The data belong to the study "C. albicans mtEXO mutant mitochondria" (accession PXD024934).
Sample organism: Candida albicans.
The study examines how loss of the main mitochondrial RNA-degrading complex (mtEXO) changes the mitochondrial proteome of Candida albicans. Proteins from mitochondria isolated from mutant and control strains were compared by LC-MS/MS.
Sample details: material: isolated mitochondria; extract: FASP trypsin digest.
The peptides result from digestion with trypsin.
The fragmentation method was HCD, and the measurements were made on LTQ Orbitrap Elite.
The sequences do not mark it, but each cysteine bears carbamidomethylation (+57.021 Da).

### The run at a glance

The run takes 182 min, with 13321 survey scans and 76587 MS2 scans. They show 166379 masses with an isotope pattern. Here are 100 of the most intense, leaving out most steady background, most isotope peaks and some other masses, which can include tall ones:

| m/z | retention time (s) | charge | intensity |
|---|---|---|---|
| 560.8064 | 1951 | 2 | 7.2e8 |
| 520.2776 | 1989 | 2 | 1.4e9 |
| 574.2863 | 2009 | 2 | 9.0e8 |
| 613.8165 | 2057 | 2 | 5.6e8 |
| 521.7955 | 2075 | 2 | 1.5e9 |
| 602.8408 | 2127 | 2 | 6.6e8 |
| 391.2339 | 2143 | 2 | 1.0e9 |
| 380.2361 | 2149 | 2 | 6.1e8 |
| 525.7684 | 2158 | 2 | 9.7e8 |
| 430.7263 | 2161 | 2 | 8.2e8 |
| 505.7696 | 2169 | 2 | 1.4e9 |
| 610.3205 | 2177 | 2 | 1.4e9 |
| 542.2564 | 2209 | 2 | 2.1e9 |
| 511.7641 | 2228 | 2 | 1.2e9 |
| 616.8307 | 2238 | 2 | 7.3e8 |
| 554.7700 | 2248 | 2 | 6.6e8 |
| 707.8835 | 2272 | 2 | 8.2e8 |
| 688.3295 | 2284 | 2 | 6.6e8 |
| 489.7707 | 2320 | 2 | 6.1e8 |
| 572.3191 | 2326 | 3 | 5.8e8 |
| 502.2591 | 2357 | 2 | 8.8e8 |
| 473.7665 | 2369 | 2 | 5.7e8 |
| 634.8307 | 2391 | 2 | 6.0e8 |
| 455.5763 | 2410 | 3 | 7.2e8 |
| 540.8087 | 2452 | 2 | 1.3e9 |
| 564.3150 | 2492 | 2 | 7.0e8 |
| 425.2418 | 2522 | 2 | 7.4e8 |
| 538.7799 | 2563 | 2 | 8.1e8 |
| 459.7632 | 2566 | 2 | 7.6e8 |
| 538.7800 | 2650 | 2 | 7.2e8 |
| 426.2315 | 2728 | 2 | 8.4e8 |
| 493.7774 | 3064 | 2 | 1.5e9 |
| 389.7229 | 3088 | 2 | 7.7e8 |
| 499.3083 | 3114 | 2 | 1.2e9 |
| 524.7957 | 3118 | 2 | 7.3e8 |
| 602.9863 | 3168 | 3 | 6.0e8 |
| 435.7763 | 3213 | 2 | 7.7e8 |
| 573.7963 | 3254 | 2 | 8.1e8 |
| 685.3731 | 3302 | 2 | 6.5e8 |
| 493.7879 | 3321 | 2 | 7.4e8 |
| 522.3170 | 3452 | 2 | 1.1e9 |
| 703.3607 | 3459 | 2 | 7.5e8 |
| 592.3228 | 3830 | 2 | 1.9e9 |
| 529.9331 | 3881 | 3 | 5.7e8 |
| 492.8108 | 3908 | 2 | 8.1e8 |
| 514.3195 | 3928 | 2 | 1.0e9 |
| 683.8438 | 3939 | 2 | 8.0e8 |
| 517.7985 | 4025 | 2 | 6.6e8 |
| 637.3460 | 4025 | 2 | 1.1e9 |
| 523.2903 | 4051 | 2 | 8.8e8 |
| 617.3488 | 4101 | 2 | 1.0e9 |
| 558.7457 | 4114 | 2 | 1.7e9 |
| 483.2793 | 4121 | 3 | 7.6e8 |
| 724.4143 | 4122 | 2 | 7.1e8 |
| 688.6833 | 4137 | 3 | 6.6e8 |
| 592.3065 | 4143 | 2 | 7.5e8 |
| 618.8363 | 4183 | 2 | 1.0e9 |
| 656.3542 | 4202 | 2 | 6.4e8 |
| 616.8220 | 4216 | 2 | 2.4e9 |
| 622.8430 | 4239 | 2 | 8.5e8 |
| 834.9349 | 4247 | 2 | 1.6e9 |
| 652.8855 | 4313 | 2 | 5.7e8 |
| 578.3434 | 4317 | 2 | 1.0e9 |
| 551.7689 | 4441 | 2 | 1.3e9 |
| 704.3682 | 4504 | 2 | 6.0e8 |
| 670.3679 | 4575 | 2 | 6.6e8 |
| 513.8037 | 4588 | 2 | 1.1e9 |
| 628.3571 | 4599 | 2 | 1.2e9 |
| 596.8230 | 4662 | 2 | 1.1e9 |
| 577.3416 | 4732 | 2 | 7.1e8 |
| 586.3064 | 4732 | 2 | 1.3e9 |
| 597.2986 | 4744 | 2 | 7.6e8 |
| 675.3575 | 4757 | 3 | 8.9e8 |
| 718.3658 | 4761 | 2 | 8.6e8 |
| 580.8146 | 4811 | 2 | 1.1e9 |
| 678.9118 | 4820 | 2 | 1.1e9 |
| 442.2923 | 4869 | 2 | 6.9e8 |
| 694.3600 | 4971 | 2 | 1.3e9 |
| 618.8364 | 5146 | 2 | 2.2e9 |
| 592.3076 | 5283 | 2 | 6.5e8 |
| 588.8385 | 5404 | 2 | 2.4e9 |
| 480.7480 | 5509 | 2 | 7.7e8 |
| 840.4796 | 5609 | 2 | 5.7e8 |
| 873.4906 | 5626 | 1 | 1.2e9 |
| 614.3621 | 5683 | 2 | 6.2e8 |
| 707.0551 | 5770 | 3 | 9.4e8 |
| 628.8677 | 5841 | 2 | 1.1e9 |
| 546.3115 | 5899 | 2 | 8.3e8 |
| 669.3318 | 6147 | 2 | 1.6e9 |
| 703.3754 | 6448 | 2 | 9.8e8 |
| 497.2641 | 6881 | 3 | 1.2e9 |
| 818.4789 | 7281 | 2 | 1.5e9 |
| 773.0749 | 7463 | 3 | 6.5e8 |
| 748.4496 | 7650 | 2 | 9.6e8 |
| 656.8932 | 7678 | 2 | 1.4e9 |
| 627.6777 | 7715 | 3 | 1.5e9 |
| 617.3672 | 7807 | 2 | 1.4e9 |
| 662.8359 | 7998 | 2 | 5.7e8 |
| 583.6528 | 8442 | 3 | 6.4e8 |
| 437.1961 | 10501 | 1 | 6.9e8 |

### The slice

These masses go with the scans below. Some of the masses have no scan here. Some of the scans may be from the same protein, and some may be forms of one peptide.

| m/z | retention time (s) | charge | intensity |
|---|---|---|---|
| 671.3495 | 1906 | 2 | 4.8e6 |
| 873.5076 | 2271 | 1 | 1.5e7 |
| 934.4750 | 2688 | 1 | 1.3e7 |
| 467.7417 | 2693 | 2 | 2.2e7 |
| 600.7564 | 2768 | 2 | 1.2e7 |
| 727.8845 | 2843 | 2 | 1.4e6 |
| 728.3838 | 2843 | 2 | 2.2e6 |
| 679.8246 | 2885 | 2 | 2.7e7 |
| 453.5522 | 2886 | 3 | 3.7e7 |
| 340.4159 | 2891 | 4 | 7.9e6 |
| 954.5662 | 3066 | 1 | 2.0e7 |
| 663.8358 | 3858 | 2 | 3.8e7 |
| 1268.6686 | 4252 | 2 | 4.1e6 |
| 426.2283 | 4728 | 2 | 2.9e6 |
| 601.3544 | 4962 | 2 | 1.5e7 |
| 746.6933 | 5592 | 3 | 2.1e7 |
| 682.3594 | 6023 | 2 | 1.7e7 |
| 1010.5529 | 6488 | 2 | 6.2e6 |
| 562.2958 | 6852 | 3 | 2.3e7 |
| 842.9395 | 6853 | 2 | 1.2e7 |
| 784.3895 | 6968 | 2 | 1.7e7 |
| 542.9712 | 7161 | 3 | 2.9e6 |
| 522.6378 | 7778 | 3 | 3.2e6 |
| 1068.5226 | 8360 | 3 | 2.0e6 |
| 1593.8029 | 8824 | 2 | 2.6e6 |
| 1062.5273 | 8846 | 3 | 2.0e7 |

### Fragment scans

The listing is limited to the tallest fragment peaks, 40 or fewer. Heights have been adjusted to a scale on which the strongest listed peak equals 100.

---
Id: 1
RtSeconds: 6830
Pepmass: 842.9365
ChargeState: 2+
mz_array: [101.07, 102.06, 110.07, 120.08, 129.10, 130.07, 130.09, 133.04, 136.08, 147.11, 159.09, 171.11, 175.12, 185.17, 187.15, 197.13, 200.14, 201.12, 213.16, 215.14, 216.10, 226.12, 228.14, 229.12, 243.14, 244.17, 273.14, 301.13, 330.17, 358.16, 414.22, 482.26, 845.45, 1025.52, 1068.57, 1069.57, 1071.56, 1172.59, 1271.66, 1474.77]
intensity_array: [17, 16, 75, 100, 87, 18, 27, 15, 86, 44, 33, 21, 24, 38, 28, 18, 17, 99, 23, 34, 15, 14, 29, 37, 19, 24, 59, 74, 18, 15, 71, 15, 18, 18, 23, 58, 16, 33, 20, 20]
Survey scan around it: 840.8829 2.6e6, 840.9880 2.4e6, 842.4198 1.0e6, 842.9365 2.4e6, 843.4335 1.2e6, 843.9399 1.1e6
Peak annotations: 147.11 -> y1; 1025.52 -> y10; 1172.59 -> y11; 1271.66 -> y12; 301.13 -> b2; 414.22 -> b3; 129.10 -> y1-H2O; 130.09 -> y1-NH3; 273.14 -> a2; 216.10 -> int GTG; 110.07 -> imm. H; 120.08 -> imm. F; 133.04 -> imm. C(cam); 159.09 -> imm. W
Matches:
* NWLVFGTGPHVCLGK (prob. 0.90)
Protein: C-22 sterol desaturase ERG5 (ERG5, G1UB11)

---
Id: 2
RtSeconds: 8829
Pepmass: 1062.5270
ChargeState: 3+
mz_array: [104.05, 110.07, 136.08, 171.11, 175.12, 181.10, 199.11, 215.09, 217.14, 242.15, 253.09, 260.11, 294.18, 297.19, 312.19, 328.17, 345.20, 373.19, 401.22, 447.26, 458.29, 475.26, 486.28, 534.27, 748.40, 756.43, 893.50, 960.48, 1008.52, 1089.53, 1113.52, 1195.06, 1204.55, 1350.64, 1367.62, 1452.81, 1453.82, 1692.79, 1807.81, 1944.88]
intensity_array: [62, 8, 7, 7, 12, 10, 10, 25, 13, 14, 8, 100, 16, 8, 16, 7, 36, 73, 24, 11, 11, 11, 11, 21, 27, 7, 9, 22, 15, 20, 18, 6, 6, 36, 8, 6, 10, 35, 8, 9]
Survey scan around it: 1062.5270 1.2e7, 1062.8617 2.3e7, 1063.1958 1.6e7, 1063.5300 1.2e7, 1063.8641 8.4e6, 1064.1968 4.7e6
Peak annotations: 175.12 -> y1; 401.22 -> y3; 748.40 -> y6; 960.48 -> y8; 1089.53 -> y9; 1204.55 -> y10; 1367.62 -> y11; 1692.79 -> y14; 1807.81 -> y15; 1944.88 -> y16; 1113.52 -> y19^2+; 1195.06 -> y20^2+; 1350.64 -> y23^2+; 260.11 -> b3; 373.19 -> b4; 486.28 -> b5; 345.20 -> a4; 458.29 -> a5; 171.11 -> int PT-CO; 181.10 -> int PT-H2O; 199.11 -> int PT; 253.09 -> int HD; 294.18 -> int IPT-H2O; 312.19 -> int IPT; 475.26 -> int PTLY; 534.27 -> int PALHD; 104.05 -> imm. M; 110.07 -> imm. H; 136.08 -> imm. Y
Matches:
* GAMIIPTLYPALHDPEVYDEPDSFIPER (prob. 0.99)
Protein: C-22 sterol desaturase ERG5 (ERG5, G1UB11)

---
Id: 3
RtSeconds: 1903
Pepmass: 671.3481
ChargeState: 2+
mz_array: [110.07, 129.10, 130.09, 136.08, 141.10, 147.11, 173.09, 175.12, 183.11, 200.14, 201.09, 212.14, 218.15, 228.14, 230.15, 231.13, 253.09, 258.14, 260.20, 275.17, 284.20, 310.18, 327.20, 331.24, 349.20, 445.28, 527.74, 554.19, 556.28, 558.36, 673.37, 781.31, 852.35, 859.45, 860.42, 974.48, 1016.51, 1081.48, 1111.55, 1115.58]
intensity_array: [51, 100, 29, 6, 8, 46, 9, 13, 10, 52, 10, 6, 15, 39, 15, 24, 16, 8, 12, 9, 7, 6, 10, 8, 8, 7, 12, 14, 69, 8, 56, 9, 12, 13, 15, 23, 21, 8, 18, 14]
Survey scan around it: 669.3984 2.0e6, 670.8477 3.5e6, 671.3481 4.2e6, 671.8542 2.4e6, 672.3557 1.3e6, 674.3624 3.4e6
Peak annotations: 147.11 -> y1; 260.20 -> y2; 331.24 -> y3; 445.28 -> y4; 558.36 -> y5; 859.45 -> y8; 974.48 -> y9; 1111.55 -> y10; 556.28 -> y10^2+; 230.15 -> b2; 129.10 -> y1-H2O; 130.09 -> y1-NH3; 212.14 -> b2-H2O; 349.20 -> b3-H2O; 110.07 -> imm. H
Matches:
* TKHDDADLNALK as its M+1 isotope (prob. 0.99)
Protein: ER membrane protein complex subunit 4 (CAALFM_C703980WA, A0A1D8PRI7)

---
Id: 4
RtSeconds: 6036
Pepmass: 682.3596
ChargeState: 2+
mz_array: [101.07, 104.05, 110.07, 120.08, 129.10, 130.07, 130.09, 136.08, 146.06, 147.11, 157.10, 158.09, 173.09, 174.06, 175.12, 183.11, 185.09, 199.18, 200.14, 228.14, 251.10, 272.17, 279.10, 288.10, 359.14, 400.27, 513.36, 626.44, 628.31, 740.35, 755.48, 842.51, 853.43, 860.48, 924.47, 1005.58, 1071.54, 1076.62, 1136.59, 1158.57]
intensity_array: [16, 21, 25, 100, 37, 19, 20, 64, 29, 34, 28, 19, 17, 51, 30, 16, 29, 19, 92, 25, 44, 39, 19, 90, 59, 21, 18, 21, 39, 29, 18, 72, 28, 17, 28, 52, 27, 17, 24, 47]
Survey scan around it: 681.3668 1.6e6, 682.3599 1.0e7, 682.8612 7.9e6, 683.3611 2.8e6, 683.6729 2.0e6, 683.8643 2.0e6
Peak annotations: 175.12 -> y1; 272.17 -> y2; 400.27 -> y3; 513.36 -> y4; 626.44 -> y5; 755.48 -> y6; 842.51 -> y7; 1005.58 -> y8; 1076.62 -> y9; 174.06 -> b1; 288.10 -> b2; 359.14 -> b3; 158.09 -> y1-NH3; 146.06 -> a1; 251.10 -> int YS; 104.05 -> imm. M; 136.08 -> imm. Y
Matches:
* (ac)-MNAYSEILKPR (prob. 0.99)
Protein: ER membrane protein complex subunit 4 (CAALFM_C703980WA, A0A1D8PRI7)

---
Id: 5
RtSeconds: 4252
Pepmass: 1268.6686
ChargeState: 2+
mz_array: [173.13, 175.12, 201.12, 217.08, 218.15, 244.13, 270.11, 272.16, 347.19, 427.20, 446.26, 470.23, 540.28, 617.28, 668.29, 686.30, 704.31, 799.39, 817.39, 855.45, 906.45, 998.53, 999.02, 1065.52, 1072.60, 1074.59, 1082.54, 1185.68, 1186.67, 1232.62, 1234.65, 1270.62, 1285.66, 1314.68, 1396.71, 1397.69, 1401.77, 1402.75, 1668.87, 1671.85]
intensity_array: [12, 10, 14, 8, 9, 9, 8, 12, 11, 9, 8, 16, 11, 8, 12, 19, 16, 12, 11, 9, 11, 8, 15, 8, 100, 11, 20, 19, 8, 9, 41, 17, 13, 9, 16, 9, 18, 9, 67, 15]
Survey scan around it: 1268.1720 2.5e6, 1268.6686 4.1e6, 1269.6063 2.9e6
Peak annotations: nothing assigned
Matches: no peptide assigned

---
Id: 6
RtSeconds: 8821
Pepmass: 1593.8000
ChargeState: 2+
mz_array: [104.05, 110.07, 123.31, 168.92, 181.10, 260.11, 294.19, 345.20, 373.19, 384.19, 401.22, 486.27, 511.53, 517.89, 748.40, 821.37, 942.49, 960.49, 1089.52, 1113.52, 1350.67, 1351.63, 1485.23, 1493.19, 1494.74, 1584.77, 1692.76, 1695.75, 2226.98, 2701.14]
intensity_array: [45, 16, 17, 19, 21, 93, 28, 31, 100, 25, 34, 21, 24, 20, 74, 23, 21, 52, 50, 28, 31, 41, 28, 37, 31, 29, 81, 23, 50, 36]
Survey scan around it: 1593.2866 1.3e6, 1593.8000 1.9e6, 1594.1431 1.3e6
Peak annotations: 401.22 -> y3; 748.40 -> y6; 960.49 -> y8; 1089.52 -> y9; 1692.76 -> y14; 1113.52 -> y19^2+; 1350.67 -> y23^2+; 260.11 -> b3; 373.19 -> b4; 486.27 -> b5; 384.19 -> y3-NH3; 345.20 -> a4; 1584.77 -> precursor-NH3^2+; 104.05 -> imm. M; 110.07 -> imm. H
Matches:
* GAMIIPTLYPALHDPEVYDEPDSFIPER as its M+1 isotope (prob. 0.90)
Protein: C-22 sterol desaturase ERG5 (ERG5, G1UB11)

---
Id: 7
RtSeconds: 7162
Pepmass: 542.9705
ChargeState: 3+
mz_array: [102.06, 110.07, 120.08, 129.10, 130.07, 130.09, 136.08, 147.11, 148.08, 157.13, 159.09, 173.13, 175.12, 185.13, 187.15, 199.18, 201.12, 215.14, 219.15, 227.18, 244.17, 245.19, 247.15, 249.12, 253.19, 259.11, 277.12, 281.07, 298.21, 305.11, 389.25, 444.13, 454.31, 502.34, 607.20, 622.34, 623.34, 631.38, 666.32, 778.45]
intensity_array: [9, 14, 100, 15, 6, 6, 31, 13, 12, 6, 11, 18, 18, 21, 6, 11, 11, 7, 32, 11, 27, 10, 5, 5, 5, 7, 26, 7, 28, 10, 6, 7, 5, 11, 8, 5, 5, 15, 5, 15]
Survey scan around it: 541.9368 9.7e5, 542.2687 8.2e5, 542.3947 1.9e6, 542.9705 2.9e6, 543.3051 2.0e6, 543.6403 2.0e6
Peak annotations: 147.11 -> y1; 244.17 -> y2; 454.31 -> y4; 247.15 -> b2; 129.10 -> y1-H2O; 130.09 -> y1-NH3; 219.15 -> a2; 102.06 -> imm. E; 110.07 -> imm. H; 120.08 -> imm. F
Matches:
* FVSIEELHAFPLPK (prob. 0.90)
Protein: ESCRT-I subunit protein (CAALFM_C303430CA, Q5AEC8)

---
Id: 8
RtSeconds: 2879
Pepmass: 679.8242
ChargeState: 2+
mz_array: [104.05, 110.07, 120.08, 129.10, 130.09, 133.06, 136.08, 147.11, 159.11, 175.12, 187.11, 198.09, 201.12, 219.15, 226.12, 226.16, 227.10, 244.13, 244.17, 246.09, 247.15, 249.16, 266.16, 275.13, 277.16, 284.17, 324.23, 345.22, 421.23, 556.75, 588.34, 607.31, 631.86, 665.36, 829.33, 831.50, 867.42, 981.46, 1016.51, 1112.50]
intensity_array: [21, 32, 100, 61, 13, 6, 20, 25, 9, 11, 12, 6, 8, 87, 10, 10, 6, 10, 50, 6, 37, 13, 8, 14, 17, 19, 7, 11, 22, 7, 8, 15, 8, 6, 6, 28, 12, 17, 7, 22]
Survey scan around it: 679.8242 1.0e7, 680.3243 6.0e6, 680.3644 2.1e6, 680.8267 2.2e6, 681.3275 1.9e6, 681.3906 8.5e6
Peak annotations: 147.11 -> y1; 284.17 -> y2; 421.23 -> y3; 665.36 -> y5; 867.42 -> y7; 981.46 -> y8; 1112.50 -> y9; 556.75 -> y9^2+; 247.15 -> b2; 129.10 -> y1-H2O; 130.09 -> y1-NH3; 266.16 -> y2-H2O; 219.15 -> a2; 246.09 -> int MN; 275.13 -> int HH; 104.05 -> imm. M; 110.07 -> imm. H; 120.08 -> imm. F
Matches:
* FVMNSDMIHHK (prob. 0.99)
Protein: C-22 sterol desaturase ERG5 (ERG5, G1UB11)

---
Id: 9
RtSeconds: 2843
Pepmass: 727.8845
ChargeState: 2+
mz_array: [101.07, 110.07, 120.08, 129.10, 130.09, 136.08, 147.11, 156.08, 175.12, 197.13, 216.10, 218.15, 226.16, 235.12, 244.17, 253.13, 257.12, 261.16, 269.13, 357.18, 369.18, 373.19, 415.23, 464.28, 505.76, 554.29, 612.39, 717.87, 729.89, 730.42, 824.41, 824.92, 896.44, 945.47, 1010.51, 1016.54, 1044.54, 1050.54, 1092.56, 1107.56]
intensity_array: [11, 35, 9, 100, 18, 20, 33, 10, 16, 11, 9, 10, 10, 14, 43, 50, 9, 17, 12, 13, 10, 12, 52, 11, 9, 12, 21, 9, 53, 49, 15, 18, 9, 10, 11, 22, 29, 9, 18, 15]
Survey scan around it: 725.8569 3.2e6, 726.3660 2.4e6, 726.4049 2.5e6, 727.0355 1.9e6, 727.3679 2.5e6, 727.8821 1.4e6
Peak annotations: 147.11 -> y1; 244.17 -> y2; 896.44 -> y8; 1092.56 -> y10; 129.10 -> y1-H2O; 130.09 -> y1-NH3; 226.16 -> y2-H2O; 120.08 -> imm. F; 136.08 -> imm. Y
Matches:
* KSFPVTESYTAPK (prob. 0.90)
Protein: C-22 sterol desaturase ERG5 (ERG5, G1UB11)

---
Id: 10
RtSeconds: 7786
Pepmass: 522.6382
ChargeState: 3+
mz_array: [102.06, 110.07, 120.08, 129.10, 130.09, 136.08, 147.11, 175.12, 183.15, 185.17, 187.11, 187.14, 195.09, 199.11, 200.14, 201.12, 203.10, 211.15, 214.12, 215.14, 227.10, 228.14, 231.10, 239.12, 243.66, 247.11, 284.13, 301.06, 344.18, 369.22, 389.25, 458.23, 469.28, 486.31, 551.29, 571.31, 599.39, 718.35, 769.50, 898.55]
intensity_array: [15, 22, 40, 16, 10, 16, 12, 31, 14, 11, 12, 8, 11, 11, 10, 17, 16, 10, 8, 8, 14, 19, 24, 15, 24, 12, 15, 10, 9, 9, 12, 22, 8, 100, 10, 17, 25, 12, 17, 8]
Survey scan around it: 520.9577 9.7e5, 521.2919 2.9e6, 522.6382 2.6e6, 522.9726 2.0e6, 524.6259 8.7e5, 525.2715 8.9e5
Peak annotations: 175.12 -> y1; 389.25 -> y3; 486.31 -> y4; 243.66 -> y4^2+; 599.39 -> y5; 769.50 -> y7; 898.55 -> y8; 231.10 -> b2; 344.18 -> b3; 458.23 -> b4; 571.31 -> b5; 469.28 -> y4-NH3; 203.10 -> a2; 183.15 -> int IP-CO; 187.14 -> int LT-CO; 199.11 -> int PE-CO; 200.14 -> int LN-CO; 211.15 -> int IP; 215.14 -> int LT; 227.10 -> int PE; 228.14 -> int LN; 284.13 -> int PEG; 102.06 -> imm. E
Matches:
* TELNIPEGILPLTR (prob. 0.99)
Protein: Small ribosomal subunit protein eS10 (RPS10, A0A1D8PI15)

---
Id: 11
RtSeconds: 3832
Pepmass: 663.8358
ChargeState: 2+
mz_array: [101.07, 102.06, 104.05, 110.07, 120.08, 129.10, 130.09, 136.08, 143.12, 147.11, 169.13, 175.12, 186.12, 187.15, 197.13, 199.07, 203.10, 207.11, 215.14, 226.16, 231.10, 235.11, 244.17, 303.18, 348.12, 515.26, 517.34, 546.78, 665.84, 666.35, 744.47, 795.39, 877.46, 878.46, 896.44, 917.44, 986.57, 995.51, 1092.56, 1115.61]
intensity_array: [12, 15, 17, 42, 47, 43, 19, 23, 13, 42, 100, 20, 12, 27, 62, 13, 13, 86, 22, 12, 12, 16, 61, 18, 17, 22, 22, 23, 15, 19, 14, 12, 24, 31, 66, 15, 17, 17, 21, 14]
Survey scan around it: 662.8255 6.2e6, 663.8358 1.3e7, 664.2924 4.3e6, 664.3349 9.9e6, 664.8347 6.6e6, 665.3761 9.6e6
Compared with scan 9, this peptide measures about 128.10 Da lighter. Recurring here: that scan's y1, y2, y8 and y10.
Peak annotations: 147.11 -> y1; 244.17 -> y2; 666.35 -> y6; 795.39 -> y7; 896.44 -> y8; 995.51 -> y9; 1092.56 -> y10; 546.78 -> y10^2+; 235.11 -> b2; 129.10 -> y1-H2O; 130.09 -> y1-NH3; 226.16 -> y2-H2O; 207.11 -> a2; 169.13 -> int PV-CO; 197.13 -> int PV; 203.10 -> int TE-CO; 231.10 -> int TE; 102.06 -> imm. E; 120.08 -> imm. F; 136.08 -> imm. Y
Matches:
* SFPVTESYTAPK (prob. 0.99)
Protein: C-22 sterol desaturase ERG5 (ERG5, G1UB11)

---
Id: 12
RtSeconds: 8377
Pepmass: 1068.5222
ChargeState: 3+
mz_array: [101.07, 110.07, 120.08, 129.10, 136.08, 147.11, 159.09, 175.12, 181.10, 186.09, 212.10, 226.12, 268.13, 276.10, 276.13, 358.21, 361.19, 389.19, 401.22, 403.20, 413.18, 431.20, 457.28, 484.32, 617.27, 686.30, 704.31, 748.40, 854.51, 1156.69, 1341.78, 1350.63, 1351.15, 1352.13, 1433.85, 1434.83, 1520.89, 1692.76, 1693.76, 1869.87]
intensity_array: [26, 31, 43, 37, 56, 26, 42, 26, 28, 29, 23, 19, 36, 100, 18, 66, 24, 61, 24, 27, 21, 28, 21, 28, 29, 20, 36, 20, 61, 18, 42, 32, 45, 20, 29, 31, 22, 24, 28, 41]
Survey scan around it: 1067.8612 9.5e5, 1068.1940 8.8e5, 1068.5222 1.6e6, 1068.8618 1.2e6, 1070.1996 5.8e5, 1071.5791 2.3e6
Peak annotations: 175.12 -> y1; 401.22 -> y3; 748.40 -> y6; 1692.76 -> y14; 1350.63 -> y23^2+; 276.10 -> b3; 389.19 -> b4; 212.10 -> b3-CH4SO; 101.07 -> a2; 361.19 -> a4; 358.21 -> int FIP; 110.07 -> imm. H; 120.08 -> imm. F; 136.08 -> imm. Y; 1693.76 -> y14 isotope
Matches:
* GAM(ox)IIPTLYPALHDPEVYDEPDSFIPER as its M+2 isotope (prob. 0.55)
* something unlisted (prob. 0.45)
Protein: C-22 sterol desaturase ERG5 (ERG5, G1UB11), if the peptide is right

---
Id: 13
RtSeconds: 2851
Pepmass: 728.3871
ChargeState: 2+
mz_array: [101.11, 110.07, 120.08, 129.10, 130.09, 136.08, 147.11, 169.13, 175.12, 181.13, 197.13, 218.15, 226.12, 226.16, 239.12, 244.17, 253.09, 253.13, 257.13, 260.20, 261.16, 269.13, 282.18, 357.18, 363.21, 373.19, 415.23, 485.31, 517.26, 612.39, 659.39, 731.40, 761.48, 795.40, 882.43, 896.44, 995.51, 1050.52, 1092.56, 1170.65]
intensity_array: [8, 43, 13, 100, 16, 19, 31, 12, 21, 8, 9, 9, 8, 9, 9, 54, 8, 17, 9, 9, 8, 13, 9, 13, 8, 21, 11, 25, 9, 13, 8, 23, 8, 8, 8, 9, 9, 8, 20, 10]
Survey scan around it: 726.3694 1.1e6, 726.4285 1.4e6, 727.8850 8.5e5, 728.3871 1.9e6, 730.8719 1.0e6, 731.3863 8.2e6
Peak annotations: 147.11 -> y1; 244.17 -> y2; 795.40 -> y7; 896.44 -> y8; 995.51 -> y9; 1092.56 -> y10; 363.21 -> b3; 129.10 -> y1-H2O; 130.09 -> y1-NH3; 226.16 -> y2-H2O; 101.11 -> a1; 120.08 -> imm. F; 136.08 -> imm. Y
Matches:
* KSFPVTESYTAPK as its M+1 isotope (prob. 0.99)
Protein: C-22 sterol desaturase ERG5 (ERG5, G1UB11)

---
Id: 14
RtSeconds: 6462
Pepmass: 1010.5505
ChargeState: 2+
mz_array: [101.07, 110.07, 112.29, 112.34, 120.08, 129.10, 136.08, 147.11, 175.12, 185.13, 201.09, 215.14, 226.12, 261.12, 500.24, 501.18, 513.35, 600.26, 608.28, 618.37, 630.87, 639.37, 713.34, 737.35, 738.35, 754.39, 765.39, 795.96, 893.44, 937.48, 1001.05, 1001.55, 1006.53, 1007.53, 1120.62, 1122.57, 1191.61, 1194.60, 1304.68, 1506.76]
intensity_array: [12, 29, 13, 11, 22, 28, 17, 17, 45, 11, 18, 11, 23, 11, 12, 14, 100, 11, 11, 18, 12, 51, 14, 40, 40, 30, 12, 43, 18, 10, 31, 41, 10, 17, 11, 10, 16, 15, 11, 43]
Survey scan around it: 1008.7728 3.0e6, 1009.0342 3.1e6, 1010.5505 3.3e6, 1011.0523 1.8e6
Peak annotations: nothing assigned
Matches: no peptide assigned

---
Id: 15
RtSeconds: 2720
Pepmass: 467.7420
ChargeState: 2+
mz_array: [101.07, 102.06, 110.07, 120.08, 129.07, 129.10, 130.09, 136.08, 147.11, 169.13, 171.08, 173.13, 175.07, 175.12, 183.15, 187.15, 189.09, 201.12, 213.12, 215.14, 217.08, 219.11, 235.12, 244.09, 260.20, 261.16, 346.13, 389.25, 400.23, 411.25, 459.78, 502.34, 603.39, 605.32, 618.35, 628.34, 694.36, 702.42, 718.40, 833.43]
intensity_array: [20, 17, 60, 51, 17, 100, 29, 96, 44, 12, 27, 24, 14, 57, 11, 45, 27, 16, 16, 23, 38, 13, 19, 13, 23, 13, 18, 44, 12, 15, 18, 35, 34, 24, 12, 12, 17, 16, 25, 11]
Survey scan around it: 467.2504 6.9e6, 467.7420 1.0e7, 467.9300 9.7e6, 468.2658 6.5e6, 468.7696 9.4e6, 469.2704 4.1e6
Peak annotations: 147.11 -> y1; 260.20 -> y2; 605.32 -> y5; 718.40 -> y6; 833.43 -> y7; 217.08 -> b2; 129.10 -> y1-H2O; 130.09 -> y1-NH3; 189.09 -> a2; 102.06 -> imm. E
Matches:
* TDLSEEIK (prob. 0.99)
Protein: C-22 sterol desaturase ERG5 (ERG5, G1UB11)

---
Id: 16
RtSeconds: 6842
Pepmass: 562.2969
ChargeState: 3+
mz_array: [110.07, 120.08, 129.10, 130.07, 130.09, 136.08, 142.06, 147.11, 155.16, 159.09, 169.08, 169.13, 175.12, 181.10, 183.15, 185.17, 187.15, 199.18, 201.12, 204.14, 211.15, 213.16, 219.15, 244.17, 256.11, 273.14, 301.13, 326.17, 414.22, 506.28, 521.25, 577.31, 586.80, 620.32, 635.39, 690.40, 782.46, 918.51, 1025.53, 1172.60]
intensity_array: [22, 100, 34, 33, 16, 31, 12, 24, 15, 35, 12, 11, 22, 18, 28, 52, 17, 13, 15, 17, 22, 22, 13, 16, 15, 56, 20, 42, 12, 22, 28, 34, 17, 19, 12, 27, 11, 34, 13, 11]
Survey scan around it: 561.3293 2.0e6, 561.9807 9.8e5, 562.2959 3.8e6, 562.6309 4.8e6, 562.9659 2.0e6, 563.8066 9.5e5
Same neutral mass as scan 1, in a different charge state and at about the same time. Recurring here: scan 1's b2, b3, y1, y10 and y11.
Peak annotations: 147.11 -> y1; 204.14 -> y2; 1025.53 -> y10; 1172.60 -> y11; 586.80 -> y11^2+; 301.13 -> b2; 414.22 -> b3; 129.10 -> y1-H2O; 130.09 -> y1-NH3; 273.14 -> a2; 110.07 -> imm. H; 120.08 -> imm. F; 159.09 -> imm. W
Matches:
* NWLVFGTGPHVCLGK (prob. 0.90)
Protein: C-22 sterol desaturase ERG5 (ERG5, G1UB11)

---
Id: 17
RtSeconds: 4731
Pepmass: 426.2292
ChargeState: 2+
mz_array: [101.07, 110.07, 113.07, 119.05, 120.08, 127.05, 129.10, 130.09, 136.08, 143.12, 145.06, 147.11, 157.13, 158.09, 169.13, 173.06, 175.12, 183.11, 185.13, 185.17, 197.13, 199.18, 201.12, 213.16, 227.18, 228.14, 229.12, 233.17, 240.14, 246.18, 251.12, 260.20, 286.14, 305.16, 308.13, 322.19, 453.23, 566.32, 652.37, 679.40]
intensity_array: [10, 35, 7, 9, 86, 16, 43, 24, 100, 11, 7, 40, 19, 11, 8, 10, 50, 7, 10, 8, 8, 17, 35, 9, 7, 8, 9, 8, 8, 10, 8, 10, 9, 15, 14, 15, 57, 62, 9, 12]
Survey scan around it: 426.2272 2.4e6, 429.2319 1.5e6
Peak annotations: 175.12 -> y1; 322.19 -> y2; 453.23 -> y3; 566.32 -> y4; 679.40 -> y5; 173.06 -> b2; 286.14 -> b3; 158.09 -> y1-NH3; 305.16 -> y2-NH3; 145.06 -> a2; 120.08 -> imm. F
Matches:
* GDIIMFR (prob. 0.99)
Protein: Mitochondrial inner membrane protease subunit (IMP2, A0A1D8PN24)

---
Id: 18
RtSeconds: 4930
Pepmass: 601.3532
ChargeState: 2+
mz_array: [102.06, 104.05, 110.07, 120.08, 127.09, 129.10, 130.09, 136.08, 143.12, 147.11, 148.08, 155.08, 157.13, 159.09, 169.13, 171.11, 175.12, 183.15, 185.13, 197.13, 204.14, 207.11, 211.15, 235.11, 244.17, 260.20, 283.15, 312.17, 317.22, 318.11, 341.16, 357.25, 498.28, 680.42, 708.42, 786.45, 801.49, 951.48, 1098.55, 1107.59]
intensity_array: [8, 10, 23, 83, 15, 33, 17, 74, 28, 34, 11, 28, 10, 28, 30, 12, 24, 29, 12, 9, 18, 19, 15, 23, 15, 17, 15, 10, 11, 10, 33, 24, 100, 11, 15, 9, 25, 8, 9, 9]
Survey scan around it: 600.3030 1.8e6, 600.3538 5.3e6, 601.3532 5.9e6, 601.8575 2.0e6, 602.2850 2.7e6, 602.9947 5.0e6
Peak annotations: 147.11 -> y1; 204.14 -> y2; 317.22 -> y3; 801.49 -> y8; 129.10 -> y1-H2O; 130.09 -> y1-NH3; 120.08 -> imm. F
Matches:
* FGPVSQGLVIGK (prob. 0.90)
Protein: Mitochondrial inner membrane protease subunit (IMP2, A0A1D8PN24)

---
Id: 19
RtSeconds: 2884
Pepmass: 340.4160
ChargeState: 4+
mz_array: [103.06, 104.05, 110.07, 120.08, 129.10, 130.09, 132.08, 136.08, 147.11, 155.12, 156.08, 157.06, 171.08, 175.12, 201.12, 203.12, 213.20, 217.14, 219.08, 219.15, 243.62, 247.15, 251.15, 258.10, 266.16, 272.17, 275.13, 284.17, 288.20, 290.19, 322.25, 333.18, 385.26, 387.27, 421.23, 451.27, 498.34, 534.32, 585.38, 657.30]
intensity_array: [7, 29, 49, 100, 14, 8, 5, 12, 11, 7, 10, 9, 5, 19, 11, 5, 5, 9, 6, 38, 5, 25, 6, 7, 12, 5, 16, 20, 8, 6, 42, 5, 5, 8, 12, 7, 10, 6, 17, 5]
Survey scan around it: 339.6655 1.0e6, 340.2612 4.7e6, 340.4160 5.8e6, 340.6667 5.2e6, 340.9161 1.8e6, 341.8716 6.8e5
The same neutral mass as scan 8, at another charge and at about the same time. The peaks in common include that scan's b2, y1, y2 and y3.
Peak annotations: 147.11 -> y1; 284.17 -> y2; 421.23 -> y3; 534.32 -> y4; 333.18 -> y5^2+; 247.15 -> b2; 129.10 -> y1-H2O; 130.09 -> y1-NH3; 266.16 -> y2-H2O; 219.15 -> a2; 251.15 -> int IH; 275.13 -> int HH; 104.05 -> imm. M; 110.07 -> imm. H; 120.08 -> imm. F
Matches:
* FVMNSDMIHHK (prob. 0.99)
Protein: C-22 sterol desaturase ERG5 (ERG5, G1UB11)

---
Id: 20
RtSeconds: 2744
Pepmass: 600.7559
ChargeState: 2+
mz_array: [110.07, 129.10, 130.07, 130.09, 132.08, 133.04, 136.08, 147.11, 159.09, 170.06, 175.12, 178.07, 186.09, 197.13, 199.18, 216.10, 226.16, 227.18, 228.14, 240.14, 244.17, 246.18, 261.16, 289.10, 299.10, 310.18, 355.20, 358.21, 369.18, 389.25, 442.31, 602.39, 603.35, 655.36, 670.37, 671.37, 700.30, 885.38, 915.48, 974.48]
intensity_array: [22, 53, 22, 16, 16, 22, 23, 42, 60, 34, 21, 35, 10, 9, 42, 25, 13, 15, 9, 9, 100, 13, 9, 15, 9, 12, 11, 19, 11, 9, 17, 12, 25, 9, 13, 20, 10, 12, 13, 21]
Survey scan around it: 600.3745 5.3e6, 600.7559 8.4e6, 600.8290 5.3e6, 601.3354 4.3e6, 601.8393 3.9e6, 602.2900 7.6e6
Peak annotations: 147.11 -> y1; 310.18 -> y2; 700.30 -> y6; 885.38 -> y8; 129.10 -> y1-H2O; 130.09 -> y1-NH3; 136.08 -> imm. Y; 159.09 -> imm. W
Matches:
* WENASGDMYK (prob. 0.90)
Protein: C-22 sterol desaturase ERG5 (ERG5, G1UB11)

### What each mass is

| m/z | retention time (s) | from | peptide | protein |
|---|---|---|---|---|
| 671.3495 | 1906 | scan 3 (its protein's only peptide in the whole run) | TKHDDADLNALK as its M+1 isotope | ER membrane protein complex subunit 4 (A0A1D8PRI7) (rests on one peptide) |
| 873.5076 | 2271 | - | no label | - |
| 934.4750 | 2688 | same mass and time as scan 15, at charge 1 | TDLSEEIK | ERG5 |
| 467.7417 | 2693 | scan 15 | TDLSEEIK | ERG5 |
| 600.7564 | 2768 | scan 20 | WENASGDMYK | ERG5 |
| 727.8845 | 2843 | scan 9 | KSFPVTESYTAPK | ERG5 |
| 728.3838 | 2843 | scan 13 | KSFPVTESYTAPK as its M+1 isotope | ERG5 |
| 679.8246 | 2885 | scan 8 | FVMNSDMIHHK | ERG5 |
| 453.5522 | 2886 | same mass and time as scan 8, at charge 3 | FVMNSDMIHHK | ERG5 |
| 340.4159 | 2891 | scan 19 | FVMNSDMIHHK | ERG5 |
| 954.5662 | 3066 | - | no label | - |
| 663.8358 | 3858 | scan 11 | SFPVTESYTAPK | ERG5 |
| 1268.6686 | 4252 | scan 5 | no label | - |
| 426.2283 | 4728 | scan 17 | GDIIMFR | IMP2 |
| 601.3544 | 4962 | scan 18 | FGPVSQGLVIGK | IMP2 |
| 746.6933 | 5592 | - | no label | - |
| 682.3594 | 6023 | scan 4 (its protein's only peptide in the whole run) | (ac)-MNAYSEILKPR | ER membrane protein complex subunit 4 (A0A1D8PRI7) (rests on one peptide) |
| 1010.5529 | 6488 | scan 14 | no label | - |
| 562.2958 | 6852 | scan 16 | NWLVFGTGPHVCLGK | ERG5 |
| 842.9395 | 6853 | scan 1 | NWLVFGTGPHVCLGK | ERG5 |
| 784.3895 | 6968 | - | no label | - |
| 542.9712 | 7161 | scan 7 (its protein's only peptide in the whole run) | FVSIEELHAFPLPK | ESCRT-I subunit protein (Q5AEC8) (rests on one peptide) |
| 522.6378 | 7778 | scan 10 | TELNIPEGILPLTR | RPS10 |
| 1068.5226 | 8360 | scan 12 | GAM(ox)IIPTLYPALHDPEVYDEPDSFIPER as its M+2 isotope (uncertain) | ERG5, if the peptide is right |
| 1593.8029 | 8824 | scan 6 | GAMIIPTLYPALHDPEVYDEPDSFIPER as its M+1 isotope | ERG5 |
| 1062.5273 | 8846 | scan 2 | GAMIIPTLYPALHDPEVYDEPDSFIPER | ERG5 |

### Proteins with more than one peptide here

- Scans 1, 2, 6, 8, 9, 11, 13, 15, 16, 19 and 20: 7 peptides of C-22 sterol desaturase ERG5 (ERG5, G1UB11). These scans cover residues 395-445, 447-461 and 475-493 of its 517 residues. Scan 12 may belong here too.
- Scans 3 and 4: 2 peptides of ER membrane protein complex subunit 4 (CAALFM_C703980WA, A0A1D8PRI7). These scans cover residues 1-11 and 47-58 of its 176 residues.
- Scans 17 and 18: 2 peptides of Mitochondrial inner membrane protease subunit (IMP2, A0A1D8PN24). These scans cover residues 70-76 and 132-143 of its 162 residues.